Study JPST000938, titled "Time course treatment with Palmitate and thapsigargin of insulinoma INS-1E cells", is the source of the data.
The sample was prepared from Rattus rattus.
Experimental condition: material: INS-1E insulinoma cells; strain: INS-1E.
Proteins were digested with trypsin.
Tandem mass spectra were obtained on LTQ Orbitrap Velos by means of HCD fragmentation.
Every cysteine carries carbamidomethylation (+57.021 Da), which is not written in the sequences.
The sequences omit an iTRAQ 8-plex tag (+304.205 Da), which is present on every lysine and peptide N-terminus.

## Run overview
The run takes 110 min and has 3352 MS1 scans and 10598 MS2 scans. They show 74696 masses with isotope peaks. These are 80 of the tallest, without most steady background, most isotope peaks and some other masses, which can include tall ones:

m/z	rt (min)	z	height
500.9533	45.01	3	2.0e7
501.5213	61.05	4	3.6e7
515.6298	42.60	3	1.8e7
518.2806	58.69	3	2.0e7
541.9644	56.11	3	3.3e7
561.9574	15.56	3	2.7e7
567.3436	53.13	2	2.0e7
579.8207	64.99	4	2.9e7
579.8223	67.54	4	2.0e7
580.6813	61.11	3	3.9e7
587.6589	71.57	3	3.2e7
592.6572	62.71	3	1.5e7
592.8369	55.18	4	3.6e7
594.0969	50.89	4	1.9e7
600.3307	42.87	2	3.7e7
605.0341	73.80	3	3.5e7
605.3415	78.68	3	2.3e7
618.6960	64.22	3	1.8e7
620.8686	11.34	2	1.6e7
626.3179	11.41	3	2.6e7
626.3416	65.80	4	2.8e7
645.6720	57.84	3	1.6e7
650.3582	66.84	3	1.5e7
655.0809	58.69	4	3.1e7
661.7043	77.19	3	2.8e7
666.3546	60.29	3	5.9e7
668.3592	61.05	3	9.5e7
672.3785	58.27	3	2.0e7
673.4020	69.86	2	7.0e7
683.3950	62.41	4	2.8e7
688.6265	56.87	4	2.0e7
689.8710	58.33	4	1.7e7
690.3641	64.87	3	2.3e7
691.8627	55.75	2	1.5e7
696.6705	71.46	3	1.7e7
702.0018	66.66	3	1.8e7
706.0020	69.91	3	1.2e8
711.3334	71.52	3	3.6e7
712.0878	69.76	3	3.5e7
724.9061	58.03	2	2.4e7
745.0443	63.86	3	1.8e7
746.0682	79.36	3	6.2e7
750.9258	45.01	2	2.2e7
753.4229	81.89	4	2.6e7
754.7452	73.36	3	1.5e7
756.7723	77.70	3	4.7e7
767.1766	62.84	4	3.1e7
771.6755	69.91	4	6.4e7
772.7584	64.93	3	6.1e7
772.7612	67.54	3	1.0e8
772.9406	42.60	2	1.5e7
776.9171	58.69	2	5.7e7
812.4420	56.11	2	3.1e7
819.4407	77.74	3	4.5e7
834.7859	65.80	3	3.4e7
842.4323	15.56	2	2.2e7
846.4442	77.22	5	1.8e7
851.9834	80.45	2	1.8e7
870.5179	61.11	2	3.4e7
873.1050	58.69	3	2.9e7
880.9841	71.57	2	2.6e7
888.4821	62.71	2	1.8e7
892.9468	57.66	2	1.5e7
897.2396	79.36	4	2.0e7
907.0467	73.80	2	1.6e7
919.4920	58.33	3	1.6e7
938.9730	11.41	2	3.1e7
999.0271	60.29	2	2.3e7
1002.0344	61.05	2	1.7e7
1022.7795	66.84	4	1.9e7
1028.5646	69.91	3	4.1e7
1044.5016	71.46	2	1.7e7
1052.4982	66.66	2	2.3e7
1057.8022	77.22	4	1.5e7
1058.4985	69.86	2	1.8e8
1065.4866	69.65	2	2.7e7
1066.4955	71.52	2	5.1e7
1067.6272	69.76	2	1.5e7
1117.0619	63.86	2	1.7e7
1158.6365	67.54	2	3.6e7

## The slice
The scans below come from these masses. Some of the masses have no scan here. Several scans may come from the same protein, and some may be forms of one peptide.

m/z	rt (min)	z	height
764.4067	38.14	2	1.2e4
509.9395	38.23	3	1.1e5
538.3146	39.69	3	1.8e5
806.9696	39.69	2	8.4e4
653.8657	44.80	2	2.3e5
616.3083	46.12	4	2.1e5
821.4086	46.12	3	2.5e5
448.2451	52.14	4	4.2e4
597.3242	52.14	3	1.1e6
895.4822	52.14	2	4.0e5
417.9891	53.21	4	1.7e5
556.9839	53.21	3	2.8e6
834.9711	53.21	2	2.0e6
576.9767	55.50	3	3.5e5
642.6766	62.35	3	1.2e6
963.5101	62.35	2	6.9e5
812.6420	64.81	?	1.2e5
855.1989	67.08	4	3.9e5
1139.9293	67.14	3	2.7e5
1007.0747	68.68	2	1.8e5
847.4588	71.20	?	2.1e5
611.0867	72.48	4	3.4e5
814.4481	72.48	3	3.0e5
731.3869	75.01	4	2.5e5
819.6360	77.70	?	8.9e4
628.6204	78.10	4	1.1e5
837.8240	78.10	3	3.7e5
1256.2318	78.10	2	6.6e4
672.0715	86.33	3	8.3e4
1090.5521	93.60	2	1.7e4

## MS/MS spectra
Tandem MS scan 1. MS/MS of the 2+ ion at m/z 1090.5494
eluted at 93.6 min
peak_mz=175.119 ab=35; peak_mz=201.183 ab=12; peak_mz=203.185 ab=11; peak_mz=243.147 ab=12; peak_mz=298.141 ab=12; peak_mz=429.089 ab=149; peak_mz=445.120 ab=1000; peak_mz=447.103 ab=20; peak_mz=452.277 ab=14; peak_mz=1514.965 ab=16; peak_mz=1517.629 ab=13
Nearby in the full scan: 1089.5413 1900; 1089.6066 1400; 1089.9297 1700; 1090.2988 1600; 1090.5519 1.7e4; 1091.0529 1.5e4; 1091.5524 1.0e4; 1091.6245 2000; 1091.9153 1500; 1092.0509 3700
Peak labels: none made
Match: unassigned

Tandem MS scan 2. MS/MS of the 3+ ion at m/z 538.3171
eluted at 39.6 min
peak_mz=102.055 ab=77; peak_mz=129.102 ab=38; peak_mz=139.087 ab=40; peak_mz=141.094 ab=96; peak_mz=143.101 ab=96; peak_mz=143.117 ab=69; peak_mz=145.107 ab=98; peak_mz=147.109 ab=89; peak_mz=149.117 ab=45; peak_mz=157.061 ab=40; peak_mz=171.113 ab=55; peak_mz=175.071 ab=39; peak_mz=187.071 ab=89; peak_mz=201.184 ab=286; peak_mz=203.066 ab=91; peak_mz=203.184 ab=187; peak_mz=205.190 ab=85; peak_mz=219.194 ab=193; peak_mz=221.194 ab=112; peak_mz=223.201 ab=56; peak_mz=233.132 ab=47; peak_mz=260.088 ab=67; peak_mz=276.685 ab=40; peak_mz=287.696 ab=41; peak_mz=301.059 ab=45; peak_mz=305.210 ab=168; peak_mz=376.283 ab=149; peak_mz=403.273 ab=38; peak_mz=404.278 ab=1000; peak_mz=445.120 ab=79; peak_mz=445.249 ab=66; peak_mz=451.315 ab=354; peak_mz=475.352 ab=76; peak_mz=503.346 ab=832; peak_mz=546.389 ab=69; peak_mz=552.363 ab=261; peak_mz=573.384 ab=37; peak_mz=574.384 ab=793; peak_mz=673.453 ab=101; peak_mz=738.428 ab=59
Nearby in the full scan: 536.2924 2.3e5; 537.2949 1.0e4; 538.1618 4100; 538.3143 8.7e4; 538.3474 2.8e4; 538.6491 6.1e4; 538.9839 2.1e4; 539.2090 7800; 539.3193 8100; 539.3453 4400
Peak labels: b1 at 404.278; b2 at 503.346; b3 at 574.384; y1 at 451.315; y2 at 552.363; tag ion at 305.210; a1 at 376.283; b4 at 673.453; int SD at 203.066; int GE at 187.071; imm. E at 102.055; a2 at 475.352; a3 at 546.389; int VA-CO at 143.117; int SDG at 260.088; y4 at 738.428; int VA at 171.113; y2^2 at 276.685; int SD-CO at 175.071
Match: VVAVSDGETK
Confidence: 0.99

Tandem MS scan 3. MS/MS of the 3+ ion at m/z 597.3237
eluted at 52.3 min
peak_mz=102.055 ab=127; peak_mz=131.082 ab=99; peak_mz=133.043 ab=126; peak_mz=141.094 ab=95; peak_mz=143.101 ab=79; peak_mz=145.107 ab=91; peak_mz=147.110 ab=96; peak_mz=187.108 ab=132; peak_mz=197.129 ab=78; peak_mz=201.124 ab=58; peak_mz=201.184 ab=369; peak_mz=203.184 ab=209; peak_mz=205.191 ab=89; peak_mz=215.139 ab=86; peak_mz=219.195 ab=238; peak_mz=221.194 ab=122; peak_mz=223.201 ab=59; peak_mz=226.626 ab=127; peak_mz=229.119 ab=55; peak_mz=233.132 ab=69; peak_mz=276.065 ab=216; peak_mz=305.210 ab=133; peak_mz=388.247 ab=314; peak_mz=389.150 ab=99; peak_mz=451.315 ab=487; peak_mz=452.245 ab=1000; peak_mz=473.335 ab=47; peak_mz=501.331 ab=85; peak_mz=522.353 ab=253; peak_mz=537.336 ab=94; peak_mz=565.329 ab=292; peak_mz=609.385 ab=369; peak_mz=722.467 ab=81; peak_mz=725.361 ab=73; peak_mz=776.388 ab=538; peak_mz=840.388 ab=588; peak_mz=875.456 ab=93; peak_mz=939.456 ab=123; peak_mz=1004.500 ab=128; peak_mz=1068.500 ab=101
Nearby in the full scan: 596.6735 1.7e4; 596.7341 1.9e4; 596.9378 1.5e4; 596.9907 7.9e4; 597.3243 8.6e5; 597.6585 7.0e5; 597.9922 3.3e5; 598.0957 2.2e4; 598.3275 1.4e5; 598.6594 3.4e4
Peak labels: b1 at 452.245; b4 at 840.388; b4-CH4SO at 776.388; y1 at 451.315; y3 at 609.385; b2 at 565.329; y2 at 522.353; int CD at 276.065; tag ion at 305.210; b6-CH4SO at 1004.500; imm. E at 102.055; imm. C(cam) at 133.043; b5 at 939.456; b6 at 1068.500; int ICD at 389.150; a2 at 537.336; b5-CH4SO at 875.456; b2-CH4SO at 501.331; y4 at 722.467; b3 at 725.361; int IS at 201.124; int VE at 229.119
Match: M[Oxidation]ICDVEISAK
Confidence: 0.99

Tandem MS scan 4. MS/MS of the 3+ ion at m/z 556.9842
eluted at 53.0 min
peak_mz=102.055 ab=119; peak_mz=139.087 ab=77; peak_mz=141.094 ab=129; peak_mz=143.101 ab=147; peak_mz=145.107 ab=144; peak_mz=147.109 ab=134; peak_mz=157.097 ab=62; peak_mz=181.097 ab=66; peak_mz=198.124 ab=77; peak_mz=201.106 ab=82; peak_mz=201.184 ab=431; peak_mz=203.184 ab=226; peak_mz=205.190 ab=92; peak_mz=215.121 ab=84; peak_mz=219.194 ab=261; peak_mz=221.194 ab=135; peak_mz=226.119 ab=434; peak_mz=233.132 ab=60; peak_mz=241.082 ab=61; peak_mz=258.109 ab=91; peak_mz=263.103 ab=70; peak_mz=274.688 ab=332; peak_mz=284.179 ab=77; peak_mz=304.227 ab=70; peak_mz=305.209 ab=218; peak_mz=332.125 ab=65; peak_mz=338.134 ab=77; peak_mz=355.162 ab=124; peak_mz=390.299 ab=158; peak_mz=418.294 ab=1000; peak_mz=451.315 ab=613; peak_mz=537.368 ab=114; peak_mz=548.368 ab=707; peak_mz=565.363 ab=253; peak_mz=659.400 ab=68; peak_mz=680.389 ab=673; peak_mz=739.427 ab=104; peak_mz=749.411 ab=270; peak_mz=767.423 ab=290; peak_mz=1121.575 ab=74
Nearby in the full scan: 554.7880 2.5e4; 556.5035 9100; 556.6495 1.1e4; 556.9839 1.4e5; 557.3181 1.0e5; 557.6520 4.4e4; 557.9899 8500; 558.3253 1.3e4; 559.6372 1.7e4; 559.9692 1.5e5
Peak labels: b1 at 418.294; y2 at 548.368; b3 at 680.389; y1 at 451.315; int PQ at 226.119; y2^2 at 274.688; b4 at 767.423; b4-H2O at 749.411; b2 at 565.363; tag ion at 305.209; a1 at 390.299; int PQE at 355.162; imm. E at 102.055; a2 at 537.368; a4 at 739.427; int QE at 258.109; int PQ-CO at 198.124; b7 at 1121.575; int FD at 263.103; y3-H2O at 659.400
Match: LFDSPQEPK
Confidence: 0.99

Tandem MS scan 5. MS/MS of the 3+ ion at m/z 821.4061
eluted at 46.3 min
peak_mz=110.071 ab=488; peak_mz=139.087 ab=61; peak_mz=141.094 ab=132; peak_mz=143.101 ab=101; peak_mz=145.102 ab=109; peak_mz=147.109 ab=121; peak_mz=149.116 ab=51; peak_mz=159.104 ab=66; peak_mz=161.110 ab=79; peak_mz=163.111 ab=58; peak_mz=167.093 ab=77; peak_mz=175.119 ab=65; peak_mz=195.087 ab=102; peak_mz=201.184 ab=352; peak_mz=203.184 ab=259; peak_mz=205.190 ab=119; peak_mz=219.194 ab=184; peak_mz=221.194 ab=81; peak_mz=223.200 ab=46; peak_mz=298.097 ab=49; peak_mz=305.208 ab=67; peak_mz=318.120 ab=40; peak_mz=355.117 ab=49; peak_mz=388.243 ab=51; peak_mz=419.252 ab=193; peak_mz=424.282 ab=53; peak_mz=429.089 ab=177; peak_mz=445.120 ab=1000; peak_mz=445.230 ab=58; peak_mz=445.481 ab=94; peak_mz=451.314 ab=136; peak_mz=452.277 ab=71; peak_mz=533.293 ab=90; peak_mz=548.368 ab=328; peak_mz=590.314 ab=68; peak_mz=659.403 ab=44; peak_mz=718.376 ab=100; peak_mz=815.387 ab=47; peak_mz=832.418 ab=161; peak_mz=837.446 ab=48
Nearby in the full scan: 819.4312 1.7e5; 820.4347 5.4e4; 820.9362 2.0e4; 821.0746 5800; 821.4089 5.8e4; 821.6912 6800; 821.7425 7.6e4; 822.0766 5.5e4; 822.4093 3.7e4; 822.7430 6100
Peak labels: imm. H at 110.071; y2 at 548.368; b1 at 419.252; b5 at 832.418; y1 at 451.314; b4 at 718.376; b2 at 533.293; b3 at 590.314; tag ion at 305.208; int GHC at 355.117; y4 at 837.446; p-H2O^3 at 815.387; y3-H2O at 659.403
Match: NNGQNLEEDLGHCEPK
Confidence: 0.99

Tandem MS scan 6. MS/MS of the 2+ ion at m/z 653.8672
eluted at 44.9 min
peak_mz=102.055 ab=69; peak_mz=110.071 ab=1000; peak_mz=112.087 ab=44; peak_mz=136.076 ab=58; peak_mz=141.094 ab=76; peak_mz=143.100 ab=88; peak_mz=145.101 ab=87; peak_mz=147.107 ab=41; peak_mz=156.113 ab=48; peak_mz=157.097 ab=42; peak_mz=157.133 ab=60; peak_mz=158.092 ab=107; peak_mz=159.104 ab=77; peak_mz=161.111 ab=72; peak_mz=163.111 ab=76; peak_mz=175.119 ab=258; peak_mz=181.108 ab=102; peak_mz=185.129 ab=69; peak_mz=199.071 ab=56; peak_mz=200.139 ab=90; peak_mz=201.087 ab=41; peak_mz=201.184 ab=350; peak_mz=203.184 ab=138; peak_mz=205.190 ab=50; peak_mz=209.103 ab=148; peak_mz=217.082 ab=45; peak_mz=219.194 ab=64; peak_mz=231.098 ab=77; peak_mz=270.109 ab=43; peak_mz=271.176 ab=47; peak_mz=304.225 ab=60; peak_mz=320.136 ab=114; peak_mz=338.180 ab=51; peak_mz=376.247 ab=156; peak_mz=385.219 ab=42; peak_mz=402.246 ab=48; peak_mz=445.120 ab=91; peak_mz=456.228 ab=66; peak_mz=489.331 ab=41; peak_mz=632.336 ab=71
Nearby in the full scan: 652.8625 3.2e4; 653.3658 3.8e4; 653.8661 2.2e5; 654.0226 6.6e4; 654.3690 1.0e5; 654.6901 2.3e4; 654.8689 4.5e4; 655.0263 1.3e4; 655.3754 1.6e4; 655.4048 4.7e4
Peak labels: y1 at 175.119; b1 at 376.247; y1-NH3 at 158.092; y5 at 632.336; imm. E at 102.055; y3 at 402.246; y2-NH3 at 271.176; imm. R-NH3 at 112.087; y3-NH3 at 385.219; b2 at 489.331
Match: ALADTENLR
Confidence: 0.99

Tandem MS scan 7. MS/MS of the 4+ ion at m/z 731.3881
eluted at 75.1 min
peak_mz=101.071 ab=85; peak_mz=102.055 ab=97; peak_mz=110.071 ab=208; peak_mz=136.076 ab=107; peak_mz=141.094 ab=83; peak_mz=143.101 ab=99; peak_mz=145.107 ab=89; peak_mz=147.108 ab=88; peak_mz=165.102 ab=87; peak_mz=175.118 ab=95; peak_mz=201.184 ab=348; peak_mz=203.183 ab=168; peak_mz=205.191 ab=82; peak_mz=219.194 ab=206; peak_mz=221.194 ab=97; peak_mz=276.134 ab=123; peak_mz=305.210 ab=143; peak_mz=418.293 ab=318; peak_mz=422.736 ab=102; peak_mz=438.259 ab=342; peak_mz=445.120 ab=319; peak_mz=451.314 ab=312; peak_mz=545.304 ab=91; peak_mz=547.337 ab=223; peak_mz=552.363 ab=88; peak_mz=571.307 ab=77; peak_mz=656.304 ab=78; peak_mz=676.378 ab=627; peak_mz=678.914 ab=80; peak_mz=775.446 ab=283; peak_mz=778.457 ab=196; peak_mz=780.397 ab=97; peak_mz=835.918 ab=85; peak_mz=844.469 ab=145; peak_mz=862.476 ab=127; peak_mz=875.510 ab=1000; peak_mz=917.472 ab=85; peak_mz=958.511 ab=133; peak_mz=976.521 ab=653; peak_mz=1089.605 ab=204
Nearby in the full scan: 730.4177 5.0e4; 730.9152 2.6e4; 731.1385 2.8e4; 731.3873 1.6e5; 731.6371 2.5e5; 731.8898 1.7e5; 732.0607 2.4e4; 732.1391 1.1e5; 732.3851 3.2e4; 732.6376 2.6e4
Peak labels: y5 at 875.510; b6 at 976.521; b3 at 676.378; y5^2 at 438.259; b1 at 418.293; y1 at 451.314; b4 at 775.446; b2 at 547.337; imm. H at 110.071; b7 at 1089.605; y4 at 778.457; b5-H2O at 844.469; tag ion at 305.210; b6-H2O at 958.511; b5 at 862.476; int FQ at 276.134; imm. E at 102.055; y2 at 552.363; imm. Q at 101.071
Match: LEEVSNIFQSSGVESHPPETK
Confidence: 0.99

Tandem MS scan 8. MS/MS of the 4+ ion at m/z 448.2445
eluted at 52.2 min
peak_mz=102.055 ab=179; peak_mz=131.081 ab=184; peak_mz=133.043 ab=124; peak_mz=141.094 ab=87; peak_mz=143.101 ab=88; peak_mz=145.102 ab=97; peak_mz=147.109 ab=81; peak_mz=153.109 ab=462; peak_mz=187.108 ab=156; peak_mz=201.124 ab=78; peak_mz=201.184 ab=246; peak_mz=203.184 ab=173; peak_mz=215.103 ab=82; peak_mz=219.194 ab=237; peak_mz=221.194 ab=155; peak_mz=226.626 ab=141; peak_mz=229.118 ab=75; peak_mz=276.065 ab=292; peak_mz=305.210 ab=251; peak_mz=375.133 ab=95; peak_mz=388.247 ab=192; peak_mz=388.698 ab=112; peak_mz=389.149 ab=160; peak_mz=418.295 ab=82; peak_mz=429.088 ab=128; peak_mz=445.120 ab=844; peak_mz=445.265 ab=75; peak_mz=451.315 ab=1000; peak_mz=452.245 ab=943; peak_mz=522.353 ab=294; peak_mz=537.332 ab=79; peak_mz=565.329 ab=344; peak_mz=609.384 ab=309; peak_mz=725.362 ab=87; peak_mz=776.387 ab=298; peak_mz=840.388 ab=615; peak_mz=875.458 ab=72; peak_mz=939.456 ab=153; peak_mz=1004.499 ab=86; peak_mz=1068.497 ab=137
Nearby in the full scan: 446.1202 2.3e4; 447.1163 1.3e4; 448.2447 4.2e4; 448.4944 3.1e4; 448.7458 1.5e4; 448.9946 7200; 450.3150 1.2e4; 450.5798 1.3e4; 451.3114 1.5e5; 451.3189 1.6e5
The same neutral mass as scan 3, in a different charge state and at about the same time. Recurring here: that scan's b2, b3, b4, b5, b6, y1, y2 and y3.
Peak labels: y1 at 451.315; b1 at 452.245; b4 at 840.388; b2 at 565.329; y3 at 609.384; b4-CH4SO at 776.387; y2 at 522.353; int CD at 276.065; tag ion at 305.210; imm. E at 102.055; int ICD at 389.149; int DV-CO at 187.108; b5 at 939.456; b6 at 1068.497; imm. C(cam) at 133.043; int CDV at 375.133; b3 at 725.362; b6-CH4SO at 1004.499; int DV at 215.103; a2 at 537.332; int IS at 201.124; int VE at 229.118; b5-CH4SO at 875.458
Match: M[Oxidation]ICDVEISAK
Confidence: 0.99

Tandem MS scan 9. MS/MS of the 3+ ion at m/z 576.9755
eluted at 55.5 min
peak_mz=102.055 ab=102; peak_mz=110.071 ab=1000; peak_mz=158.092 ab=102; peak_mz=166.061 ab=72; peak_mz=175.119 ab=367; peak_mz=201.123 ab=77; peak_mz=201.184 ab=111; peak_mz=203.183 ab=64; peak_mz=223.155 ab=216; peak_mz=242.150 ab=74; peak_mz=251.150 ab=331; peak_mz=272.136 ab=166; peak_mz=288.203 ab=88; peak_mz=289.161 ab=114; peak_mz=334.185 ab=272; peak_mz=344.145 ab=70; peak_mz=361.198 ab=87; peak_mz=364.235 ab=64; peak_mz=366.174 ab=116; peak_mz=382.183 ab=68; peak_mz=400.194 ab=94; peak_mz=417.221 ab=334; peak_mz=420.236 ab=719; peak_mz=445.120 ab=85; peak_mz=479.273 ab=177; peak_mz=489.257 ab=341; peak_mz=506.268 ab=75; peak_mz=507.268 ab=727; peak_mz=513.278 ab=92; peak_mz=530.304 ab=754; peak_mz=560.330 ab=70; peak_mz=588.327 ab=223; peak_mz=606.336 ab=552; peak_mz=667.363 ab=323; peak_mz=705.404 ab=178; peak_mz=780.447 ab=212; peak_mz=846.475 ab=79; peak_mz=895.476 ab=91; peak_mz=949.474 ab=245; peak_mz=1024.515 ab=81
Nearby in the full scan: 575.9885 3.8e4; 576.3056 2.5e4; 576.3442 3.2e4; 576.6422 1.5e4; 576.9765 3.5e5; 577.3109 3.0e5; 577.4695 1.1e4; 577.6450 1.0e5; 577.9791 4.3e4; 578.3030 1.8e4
Peak labels: imm. H at 110.071; y4 at 530.304; b2 at 507.268; b1 at 420.236; b3 at 606.336; y1 at 175.119; b2-H2O at 489.257; y3 at 417.221; int LH at 251.150; y5 at 667.363; y5^2 at 334.185; b6 at 949.474; b3-H2O at 588.327; int LH-CO at 223.155; y6 at 780.447; b4 at 705.404; a2 at 479.273; y2-NH3 at 272.136; int DLH at 366.174; y2 at 289.161; imm. E at 102.055; y1-NH3 at 158.092; y3-NH3 at 400.194; y4-NH3 at 513.278; y7 at 895.476; y8 at 1024.515; int LQ at 242.150; int VED at 344.145; int LHL at 364.235
Match: DSVVEDLHLQNR
Confidence: 0.99

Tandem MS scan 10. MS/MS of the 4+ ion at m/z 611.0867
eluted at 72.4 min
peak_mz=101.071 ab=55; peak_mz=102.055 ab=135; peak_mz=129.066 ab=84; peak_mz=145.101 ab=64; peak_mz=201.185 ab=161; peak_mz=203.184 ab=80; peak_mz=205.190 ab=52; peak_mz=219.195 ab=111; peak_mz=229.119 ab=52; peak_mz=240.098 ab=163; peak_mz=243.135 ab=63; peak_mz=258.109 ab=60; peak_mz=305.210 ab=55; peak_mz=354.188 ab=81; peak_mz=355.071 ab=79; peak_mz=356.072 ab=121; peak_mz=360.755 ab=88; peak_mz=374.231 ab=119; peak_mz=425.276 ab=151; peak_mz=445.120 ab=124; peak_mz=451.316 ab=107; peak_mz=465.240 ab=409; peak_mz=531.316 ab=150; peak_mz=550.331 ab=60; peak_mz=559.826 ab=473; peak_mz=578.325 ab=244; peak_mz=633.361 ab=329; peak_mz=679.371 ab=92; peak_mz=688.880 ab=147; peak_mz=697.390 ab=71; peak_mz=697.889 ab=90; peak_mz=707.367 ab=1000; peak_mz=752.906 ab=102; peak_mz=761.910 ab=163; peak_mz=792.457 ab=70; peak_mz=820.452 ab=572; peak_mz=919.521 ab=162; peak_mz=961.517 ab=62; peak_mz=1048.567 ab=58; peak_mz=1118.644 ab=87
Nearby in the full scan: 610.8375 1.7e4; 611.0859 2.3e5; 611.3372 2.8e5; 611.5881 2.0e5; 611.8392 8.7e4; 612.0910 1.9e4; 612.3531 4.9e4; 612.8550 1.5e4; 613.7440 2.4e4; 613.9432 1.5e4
Peak labels: b3 at 707.367; b4 at 820.452; y7^2 at 559.826; b1 at 465.240; y8^2 at 633.361; b2 at 578.325; int EQ-H2O at 240.098; y10^2 at 761.910; b5 at 919.521; y4^2 at 425.276; y6^2 at 531.316; y9-NH3^2 at 688.880; imm. E at 102.055; y1 at 451.316; y10-H2O^2 at 752.906; a3 at 679.371; y9^2 iso1 at 697.889; y3^2 at 360.755; y7 at 1118.644; y9^2 at 697.390; a4 at 792.457; int LE at 243.135; int EQ at 258.109; a2 at 550.331; b6 at 1048.567; tag ion at 305.210; imm. Q at 101.071; int VE at 229.119
Match: CLELVEQFGPDELRK
Confidence: 0.99

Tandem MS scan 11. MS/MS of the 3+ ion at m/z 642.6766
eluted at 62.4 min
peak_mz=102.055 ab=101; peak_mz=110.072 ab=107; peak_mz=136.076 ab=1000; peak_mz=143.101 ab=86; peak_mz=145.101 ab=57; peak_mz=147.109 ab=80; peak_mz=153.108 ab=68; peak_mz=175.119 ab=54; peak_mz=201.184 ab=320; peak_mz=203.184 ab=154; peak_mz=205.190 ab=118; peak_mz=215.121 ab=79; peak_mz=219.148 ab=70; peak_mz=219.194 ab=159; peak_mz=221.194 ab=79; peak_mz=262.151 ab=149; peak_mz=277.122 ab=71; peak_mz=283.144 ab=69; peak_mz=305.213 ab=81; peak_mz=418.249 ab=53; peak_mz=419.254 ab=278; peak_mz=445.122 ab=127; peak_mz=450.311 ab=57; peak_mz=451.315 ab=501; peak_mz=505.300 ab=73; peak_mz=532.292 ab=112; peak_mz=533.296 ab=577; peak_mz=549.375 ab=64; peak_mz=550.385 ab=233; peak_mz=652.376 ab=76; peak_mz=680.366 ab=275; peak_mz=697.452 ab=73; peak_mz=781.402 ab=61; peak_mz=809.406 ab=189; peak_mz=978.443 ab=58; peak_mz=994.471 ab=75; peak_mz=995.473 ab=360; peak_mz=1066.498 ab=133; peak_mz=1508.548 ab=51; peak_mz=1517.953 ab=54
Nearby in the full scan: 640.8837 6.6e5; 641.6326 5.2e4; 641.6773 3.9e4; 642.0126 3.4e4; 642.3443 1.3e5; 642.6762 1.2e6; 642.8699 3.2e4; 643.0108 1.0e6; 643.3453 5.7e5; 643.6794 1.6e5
Peak labels: imm. Y at 136.076; b2 at 533.296; y1 at 451.315; b6 at 995.473; b1 at 419.254; b3 at 680.366; y2 at 550.385; b4 at 809.406; b7 at 1066.498; imm. E at 102.055; tag ion at 305.213; a3 at 652.376; y3 at 697.452; a2 at 505.300; int FE at 277.122; a4 at 781.402; b6-NH3 at 978.443
Match: NNFEADAYFVK
Confidence: 0.99

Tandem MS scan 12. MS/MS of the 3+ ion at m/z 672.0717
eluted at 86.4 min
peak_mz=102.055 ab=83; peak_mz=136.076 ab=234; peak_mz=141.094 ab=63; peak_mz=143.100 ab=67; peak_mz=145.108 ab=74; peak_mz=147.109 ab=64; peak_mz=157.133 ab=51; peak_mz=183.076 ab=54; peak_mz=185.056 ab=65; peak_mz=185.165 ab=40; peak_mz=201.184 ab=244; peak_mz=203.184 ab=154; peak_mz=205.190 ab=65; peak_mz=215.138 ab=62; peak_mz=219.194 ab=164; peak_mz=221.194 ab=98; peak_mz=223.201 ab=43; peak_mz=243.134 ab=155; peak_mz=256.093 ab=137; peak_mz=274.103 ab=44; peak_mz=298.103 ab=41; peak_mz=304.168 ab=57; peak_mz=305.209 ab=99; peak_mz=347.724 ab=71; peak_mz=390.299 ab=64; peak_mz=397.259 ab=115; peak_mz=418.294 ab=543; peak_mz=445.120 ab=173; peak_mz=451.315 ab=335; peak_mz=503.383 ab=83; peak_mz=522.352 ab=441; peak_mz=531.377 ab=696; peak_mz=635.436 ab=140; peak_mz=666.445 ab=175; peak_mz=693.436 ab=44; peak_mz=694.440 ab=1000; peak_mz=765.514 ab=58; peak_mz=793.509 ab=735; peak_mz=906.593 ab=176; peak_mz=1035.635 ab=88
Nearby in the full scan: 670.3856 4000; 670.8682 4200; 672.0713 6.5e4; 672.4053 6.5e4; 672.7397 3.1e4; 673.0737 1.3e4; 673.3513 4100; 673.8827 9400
Peak labels: b3 at 694.440; b4 at 793.509; b2 at 531.377; b1 at 418.294; y2 at 522.352; y1 at 451.315; imm. Y at 136.076; b5 at 906.593; a3 at 666.445; int LE at 243.134; y3 at 635.436; int ADS-H2O at 256.093; y5^2 at 397.259; tag ion at 305.209; b6 at 1035.635; imm. E at 102.055; a2 at 503.383; a1 at 390.299; int LE-CO at 215.138; a4 at 765.514; int ADS at 274.103
Match: LLYVLEADSAIAK
Confidence: 0.99

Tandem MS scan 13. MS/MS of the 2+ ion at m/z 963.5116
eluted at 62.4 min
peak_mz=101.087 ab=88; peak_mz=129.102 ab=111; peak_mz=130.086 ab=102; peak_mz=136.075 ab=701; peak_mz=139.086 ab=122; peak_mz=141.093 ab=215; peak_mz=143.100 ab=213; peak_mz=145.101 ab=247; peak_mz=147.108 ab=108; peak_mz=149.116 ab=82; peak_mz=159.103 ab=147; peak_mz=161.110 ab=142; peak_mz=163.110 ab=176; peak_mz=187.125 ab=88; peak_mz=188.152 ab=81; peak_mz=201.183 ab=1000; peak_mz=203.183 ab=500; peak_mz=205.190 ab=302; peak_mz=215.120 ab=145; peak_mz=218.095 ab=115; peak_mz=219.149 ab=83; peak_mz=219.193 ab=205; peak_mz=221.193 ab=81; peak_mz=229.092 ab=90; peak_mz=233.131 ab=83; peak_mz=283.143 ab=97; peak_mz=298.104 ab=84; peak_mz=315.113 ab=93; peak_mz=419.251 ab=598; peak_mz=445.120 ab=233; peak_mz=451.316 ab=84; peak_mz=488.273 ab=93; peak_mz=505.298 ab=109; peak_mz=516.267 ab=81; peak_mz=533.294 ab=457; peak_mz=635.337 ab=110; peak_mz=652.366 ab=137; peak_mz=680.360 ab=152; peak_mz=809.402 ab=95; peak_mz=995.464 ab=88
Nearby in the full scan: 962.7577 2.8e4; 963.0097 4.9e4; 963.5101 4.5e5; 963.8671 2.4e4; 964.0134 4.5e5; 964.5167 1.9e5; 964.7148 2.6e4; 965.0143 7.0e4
The same neutral mass as scan 11, at another charge and at about the same time. Shared peaks include scan 11's b1, b2, b3, b4, b6 and y1.
Peak labels: imm. Y at 136.075; b1 at 419.251; b2 at 533.294; b3 at 680.360; a3 at 652.366; a2 at 505.298; b4 at 809.402; b6 at 995.464; y1 at 451.316; b2-NH3 at 516.267
Match: NNFEADAYFVK
Confidence: 0.99

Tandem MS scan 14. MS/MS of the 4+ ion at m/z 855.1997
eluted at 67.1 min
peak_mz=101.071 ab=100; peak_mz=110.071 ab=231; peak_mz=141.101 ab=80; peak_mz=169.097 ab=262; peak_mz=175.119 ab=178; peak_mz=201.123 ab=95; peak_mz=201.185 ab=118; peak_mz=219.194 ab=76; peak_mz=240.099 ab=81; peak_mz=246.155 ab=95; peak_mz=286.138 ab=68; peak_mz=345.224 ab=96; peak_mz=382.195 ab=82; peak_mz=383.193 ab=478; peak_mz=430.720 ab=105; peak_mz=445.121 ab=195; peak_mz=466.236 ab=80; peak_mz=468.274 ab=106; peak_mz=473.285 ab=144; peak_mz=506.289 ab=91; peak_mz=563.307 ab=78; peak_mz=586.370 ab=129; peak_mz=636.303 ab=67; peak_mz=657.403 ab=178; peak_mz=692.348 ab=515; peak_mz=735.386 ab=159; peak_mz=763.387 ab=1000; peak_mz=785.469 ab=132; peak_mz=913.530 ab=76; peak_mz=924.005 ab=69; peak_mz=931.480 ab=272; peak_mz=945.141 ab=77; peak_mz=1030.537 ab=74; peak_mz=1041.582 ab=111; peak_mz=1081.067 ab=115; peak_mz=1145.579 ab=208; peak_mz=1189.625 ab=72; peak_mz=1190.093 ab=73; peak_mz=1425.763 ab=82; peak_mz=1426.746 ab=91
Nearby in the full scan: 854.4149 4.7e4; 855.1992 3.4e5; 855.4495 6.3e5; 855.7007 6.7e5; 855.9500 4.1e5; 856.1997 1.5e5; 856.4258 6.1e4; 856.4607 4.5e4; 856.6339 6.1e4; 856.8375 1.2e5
Peak labels: b5 at 763.387; b4 at 692.348; int PAVD at 383.193; b7 at 931.480; int AP at 169.097; imm. H at 110.071; b9 at 1145.579; y1 at 175.119; y6 at 657.403; a5 at 735.386; y4 at 473.285; y7 at 785.469; y5 at 586.370; y9 at 1041.582; imm. Q at 101.071; y3 at 345.224; y2 at 246.155; b2 at 506.289; y12 iso1 at 1426.746; y12 at 1425.763; int AP-CO at 141.101; b3 at 563.307; y8 at 913.530; b8 at 1030.537; int AVD at 286.138
Match: SNGEAPAVDLGAADLAHVQQQQQQALQVAR
Confidence: 0.99

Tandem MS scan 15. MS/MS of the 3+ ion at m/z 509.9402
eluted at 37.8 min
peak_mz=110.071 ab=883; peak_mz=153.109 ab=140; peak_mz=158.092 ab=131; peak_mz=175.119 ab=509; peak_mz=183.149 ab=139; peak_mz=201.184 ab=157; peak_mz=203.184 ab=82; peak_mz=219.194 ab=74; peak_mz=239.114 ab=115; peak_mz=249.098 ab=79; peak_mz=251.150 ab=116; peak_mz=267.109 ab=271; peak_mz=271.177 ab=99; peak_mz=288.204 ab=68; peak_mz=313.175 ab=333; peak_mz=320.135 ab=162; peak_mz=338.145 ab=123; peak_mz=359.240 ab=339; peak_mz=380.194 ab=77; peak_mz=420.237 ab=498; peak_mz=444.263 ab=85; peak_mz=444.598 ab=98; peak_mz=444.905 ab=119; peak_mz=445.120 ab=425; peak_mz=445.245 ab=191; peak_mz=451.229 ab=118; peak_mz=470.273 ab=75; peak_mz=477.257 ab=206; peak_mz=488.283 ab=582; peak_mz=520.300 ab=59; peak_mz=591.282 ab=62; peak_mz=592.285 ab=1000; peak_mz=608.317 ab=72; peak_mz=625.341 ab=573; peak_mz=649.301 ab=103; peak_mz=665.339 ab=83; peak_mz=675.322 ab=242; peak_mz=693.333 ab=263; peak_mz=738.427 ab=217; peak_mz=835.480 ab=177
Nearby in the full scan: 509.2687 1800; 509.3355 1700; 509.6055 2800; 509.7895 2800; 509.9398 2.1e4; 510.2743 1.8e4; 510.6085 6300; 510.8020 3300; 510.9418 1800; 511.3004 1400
Peak labels: b3 at 592.285; imm. H at 110.071; y4 at 488.283; y5 at 625.341; y1 at 175.119; b1 at 420.237; y3 at 359.240; y5^2 at 313.175; int HE at 267.109; b4 at 693.333; b4-H2O at 675.322; y6 at 738.427; b2 at 477.257; y7 at 835.480; int HEA-H2O at 320.135; y1-NH3 at 158.092; int HEA at 338.145; int LHEA at 451.229; int LH at 251.150; int HE-CO at 239.114; y2-NH3 at 271.177; a4 at 665.339; int HE-H2O at 249.098; int LHE at 380.194; y4-H2O at 470.273; y5-NH3 at 608.317; y2 at 288.204
Match: DGDTPLHEALR
Confidence: 0.99

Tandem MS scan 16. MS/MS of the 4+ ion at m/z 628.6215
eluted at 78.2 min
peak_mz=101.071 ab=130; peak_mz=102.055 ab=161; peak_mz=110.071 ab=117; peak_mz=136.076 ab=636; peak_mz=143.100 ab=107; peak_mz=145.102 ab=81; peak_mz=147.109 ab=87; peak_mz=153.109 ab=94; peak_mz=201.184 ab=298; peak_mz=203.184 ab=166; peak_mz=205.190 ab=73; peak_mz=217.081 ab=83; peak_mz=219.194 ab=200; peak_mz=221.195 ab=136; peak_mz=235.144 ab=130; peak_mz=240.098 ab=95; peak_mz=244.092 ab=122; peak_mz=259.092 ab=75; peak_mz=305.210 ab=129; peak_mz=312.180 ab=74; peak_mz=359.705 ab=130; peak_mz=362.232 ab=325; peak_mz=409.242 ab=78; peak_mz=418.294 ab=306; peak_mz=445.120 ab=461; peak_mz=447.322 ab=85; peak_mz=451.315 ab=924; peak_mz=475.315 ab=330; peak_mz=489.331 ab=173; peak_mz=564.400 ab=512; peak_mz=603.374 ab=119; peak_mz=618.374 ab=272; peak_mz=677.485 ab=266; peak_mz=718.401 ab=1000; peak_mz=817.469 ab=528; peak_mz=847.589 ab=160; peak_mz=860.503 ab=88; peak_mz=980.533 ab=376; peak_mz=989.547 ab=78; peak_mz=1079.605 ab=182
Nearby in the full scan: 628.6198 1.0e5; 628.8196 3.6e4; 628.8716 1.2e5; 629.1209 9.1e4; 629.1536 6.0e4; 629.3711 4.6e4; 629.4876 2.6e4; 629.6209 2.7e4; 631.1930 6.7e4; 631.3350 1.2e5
Peak labels: b4 at 718.401; y1 at 451.315; imm. Y at 136.076; b5 at 817.469; y2 at 564.400; b6 at 980.533; b2 at 475.315; b1 at 362.232; y3 at 677.485; b7 at 1079.605; imm. E at 102.055; y5 at 847.589; imm. Q at 101.071; tag ion at 305.210; int QD at 244.092; b3 at 603.374; a2 at 447.322; int SE at 217.081
Match: GIQDVYVLSEQQGLLLK
Confidence: 0.99

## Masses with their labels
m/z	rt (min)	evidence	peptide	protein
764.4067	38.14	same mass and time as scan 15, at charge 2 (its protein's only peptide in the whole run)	DGDTPLHEALR	Mib1 (rests on one peptide)
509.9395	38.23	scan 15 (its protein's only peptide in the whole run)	DGDTPLHEALR	Mib1 (rests on one peptide)
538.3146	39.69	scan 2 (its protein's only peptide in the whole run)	VVAVSDGETK	Xrn1 (rests on one peptide)
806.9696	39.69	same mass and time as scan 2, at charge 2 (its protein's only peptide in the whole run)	VVAVSDGETK	Xrn1 (rests on one peptide)
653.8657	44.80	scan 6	ALADTENLR	Grpel1
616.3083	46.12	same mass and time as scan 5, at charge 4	NNGQNLEEDLGHCEPK	Grpel1
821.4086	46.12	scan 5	NNGQNLEEDLGHCEPK	Grpel1
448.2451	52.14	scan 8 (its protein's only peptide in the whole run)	M[Oxidation]ICDVEISAK	DNA polymerase (A6IPZ7) (rests on one peptide)
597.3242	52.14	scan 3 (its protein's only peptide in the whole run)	M[Oxidation]ICDVEISAK	DNA polymerase (A6IPZ7) (rests on one peptide)
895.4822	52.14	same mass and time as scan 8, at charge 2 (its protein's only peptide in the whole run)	M[Oxidation]ICDVEISAK	DNA polymerase (A6IPZ7) (rests on one peptide)
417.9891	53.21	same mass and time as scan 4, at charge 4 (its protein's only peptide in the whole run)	LFDSPQEPK	Dennd4c (rests on one peptide)
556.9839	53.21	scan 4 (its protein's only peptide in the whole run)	LFDSPQEPK	Dennd4c (rests on one peptide)
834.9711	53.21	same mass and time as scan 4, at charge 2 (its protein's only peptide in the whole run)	LFDSPQEPK	Dennd4c (rests on one peptide)
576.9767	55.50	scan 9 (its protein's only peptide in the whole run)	DSVVEDLHLQNR	Cep290 (rests on one peptide)
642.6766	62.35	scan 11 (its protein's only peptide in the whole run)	NNFEADAYFVK	Itfg1 (rests on one peptide)
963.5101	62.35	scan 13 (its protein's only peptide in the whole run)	NNFEADAYFVK	Itfg1 (rests on one peptide)
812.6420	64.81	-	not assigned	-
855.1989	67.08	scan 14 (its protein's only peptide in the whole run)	SNGEAPAVDLGAADLAHVQQQQQQALQVAR	Foxp1 (rests on one peptide)
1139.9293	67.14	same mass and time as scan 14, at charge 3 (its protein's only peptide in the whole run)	SNGEAPAVDLGAADLAHVQQQQQQALQVAR	Foxp1 (rests on one peptide)
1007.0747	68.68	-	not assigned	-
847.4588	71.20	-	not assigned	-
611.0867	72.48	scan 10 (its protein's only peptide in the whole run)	CLELVEQFGPDELRK	Tbrg4 (rests on one peptide)
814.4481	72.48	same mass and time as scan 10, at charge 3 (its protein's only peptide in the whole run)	CLELVEQFGPDELRK	Tbrg4 (rests on one peptide)
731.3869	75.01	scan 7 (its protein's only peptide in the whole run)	LEEVSNIFQSSGVESHPPETK	Stard7 (rests on one peptide)
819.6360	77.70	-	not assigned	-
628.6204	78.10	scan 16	GIQDVYVLSEQQGLLLK	Mvp
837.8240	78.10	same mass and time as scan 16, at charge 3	GIQDVYVLSEQQGLLLK	Mvp
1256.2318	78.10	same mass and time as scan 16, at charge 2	GIQDVYVLSEQQGLLLK	Mvp
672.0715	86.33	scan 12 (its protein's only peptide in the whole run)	LLYVLEADSAIAK	Ppl (rests on one peptide)
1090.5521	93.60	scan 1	not assigned	-

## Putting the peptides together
- Scans 5 and 6: 2 peptides of GrpE protein homolog 1, mitochondrial (Grpel1, P97576, Rattus norvegicus). These scans cover residues 35-50 and 81-89 of its 217 residues.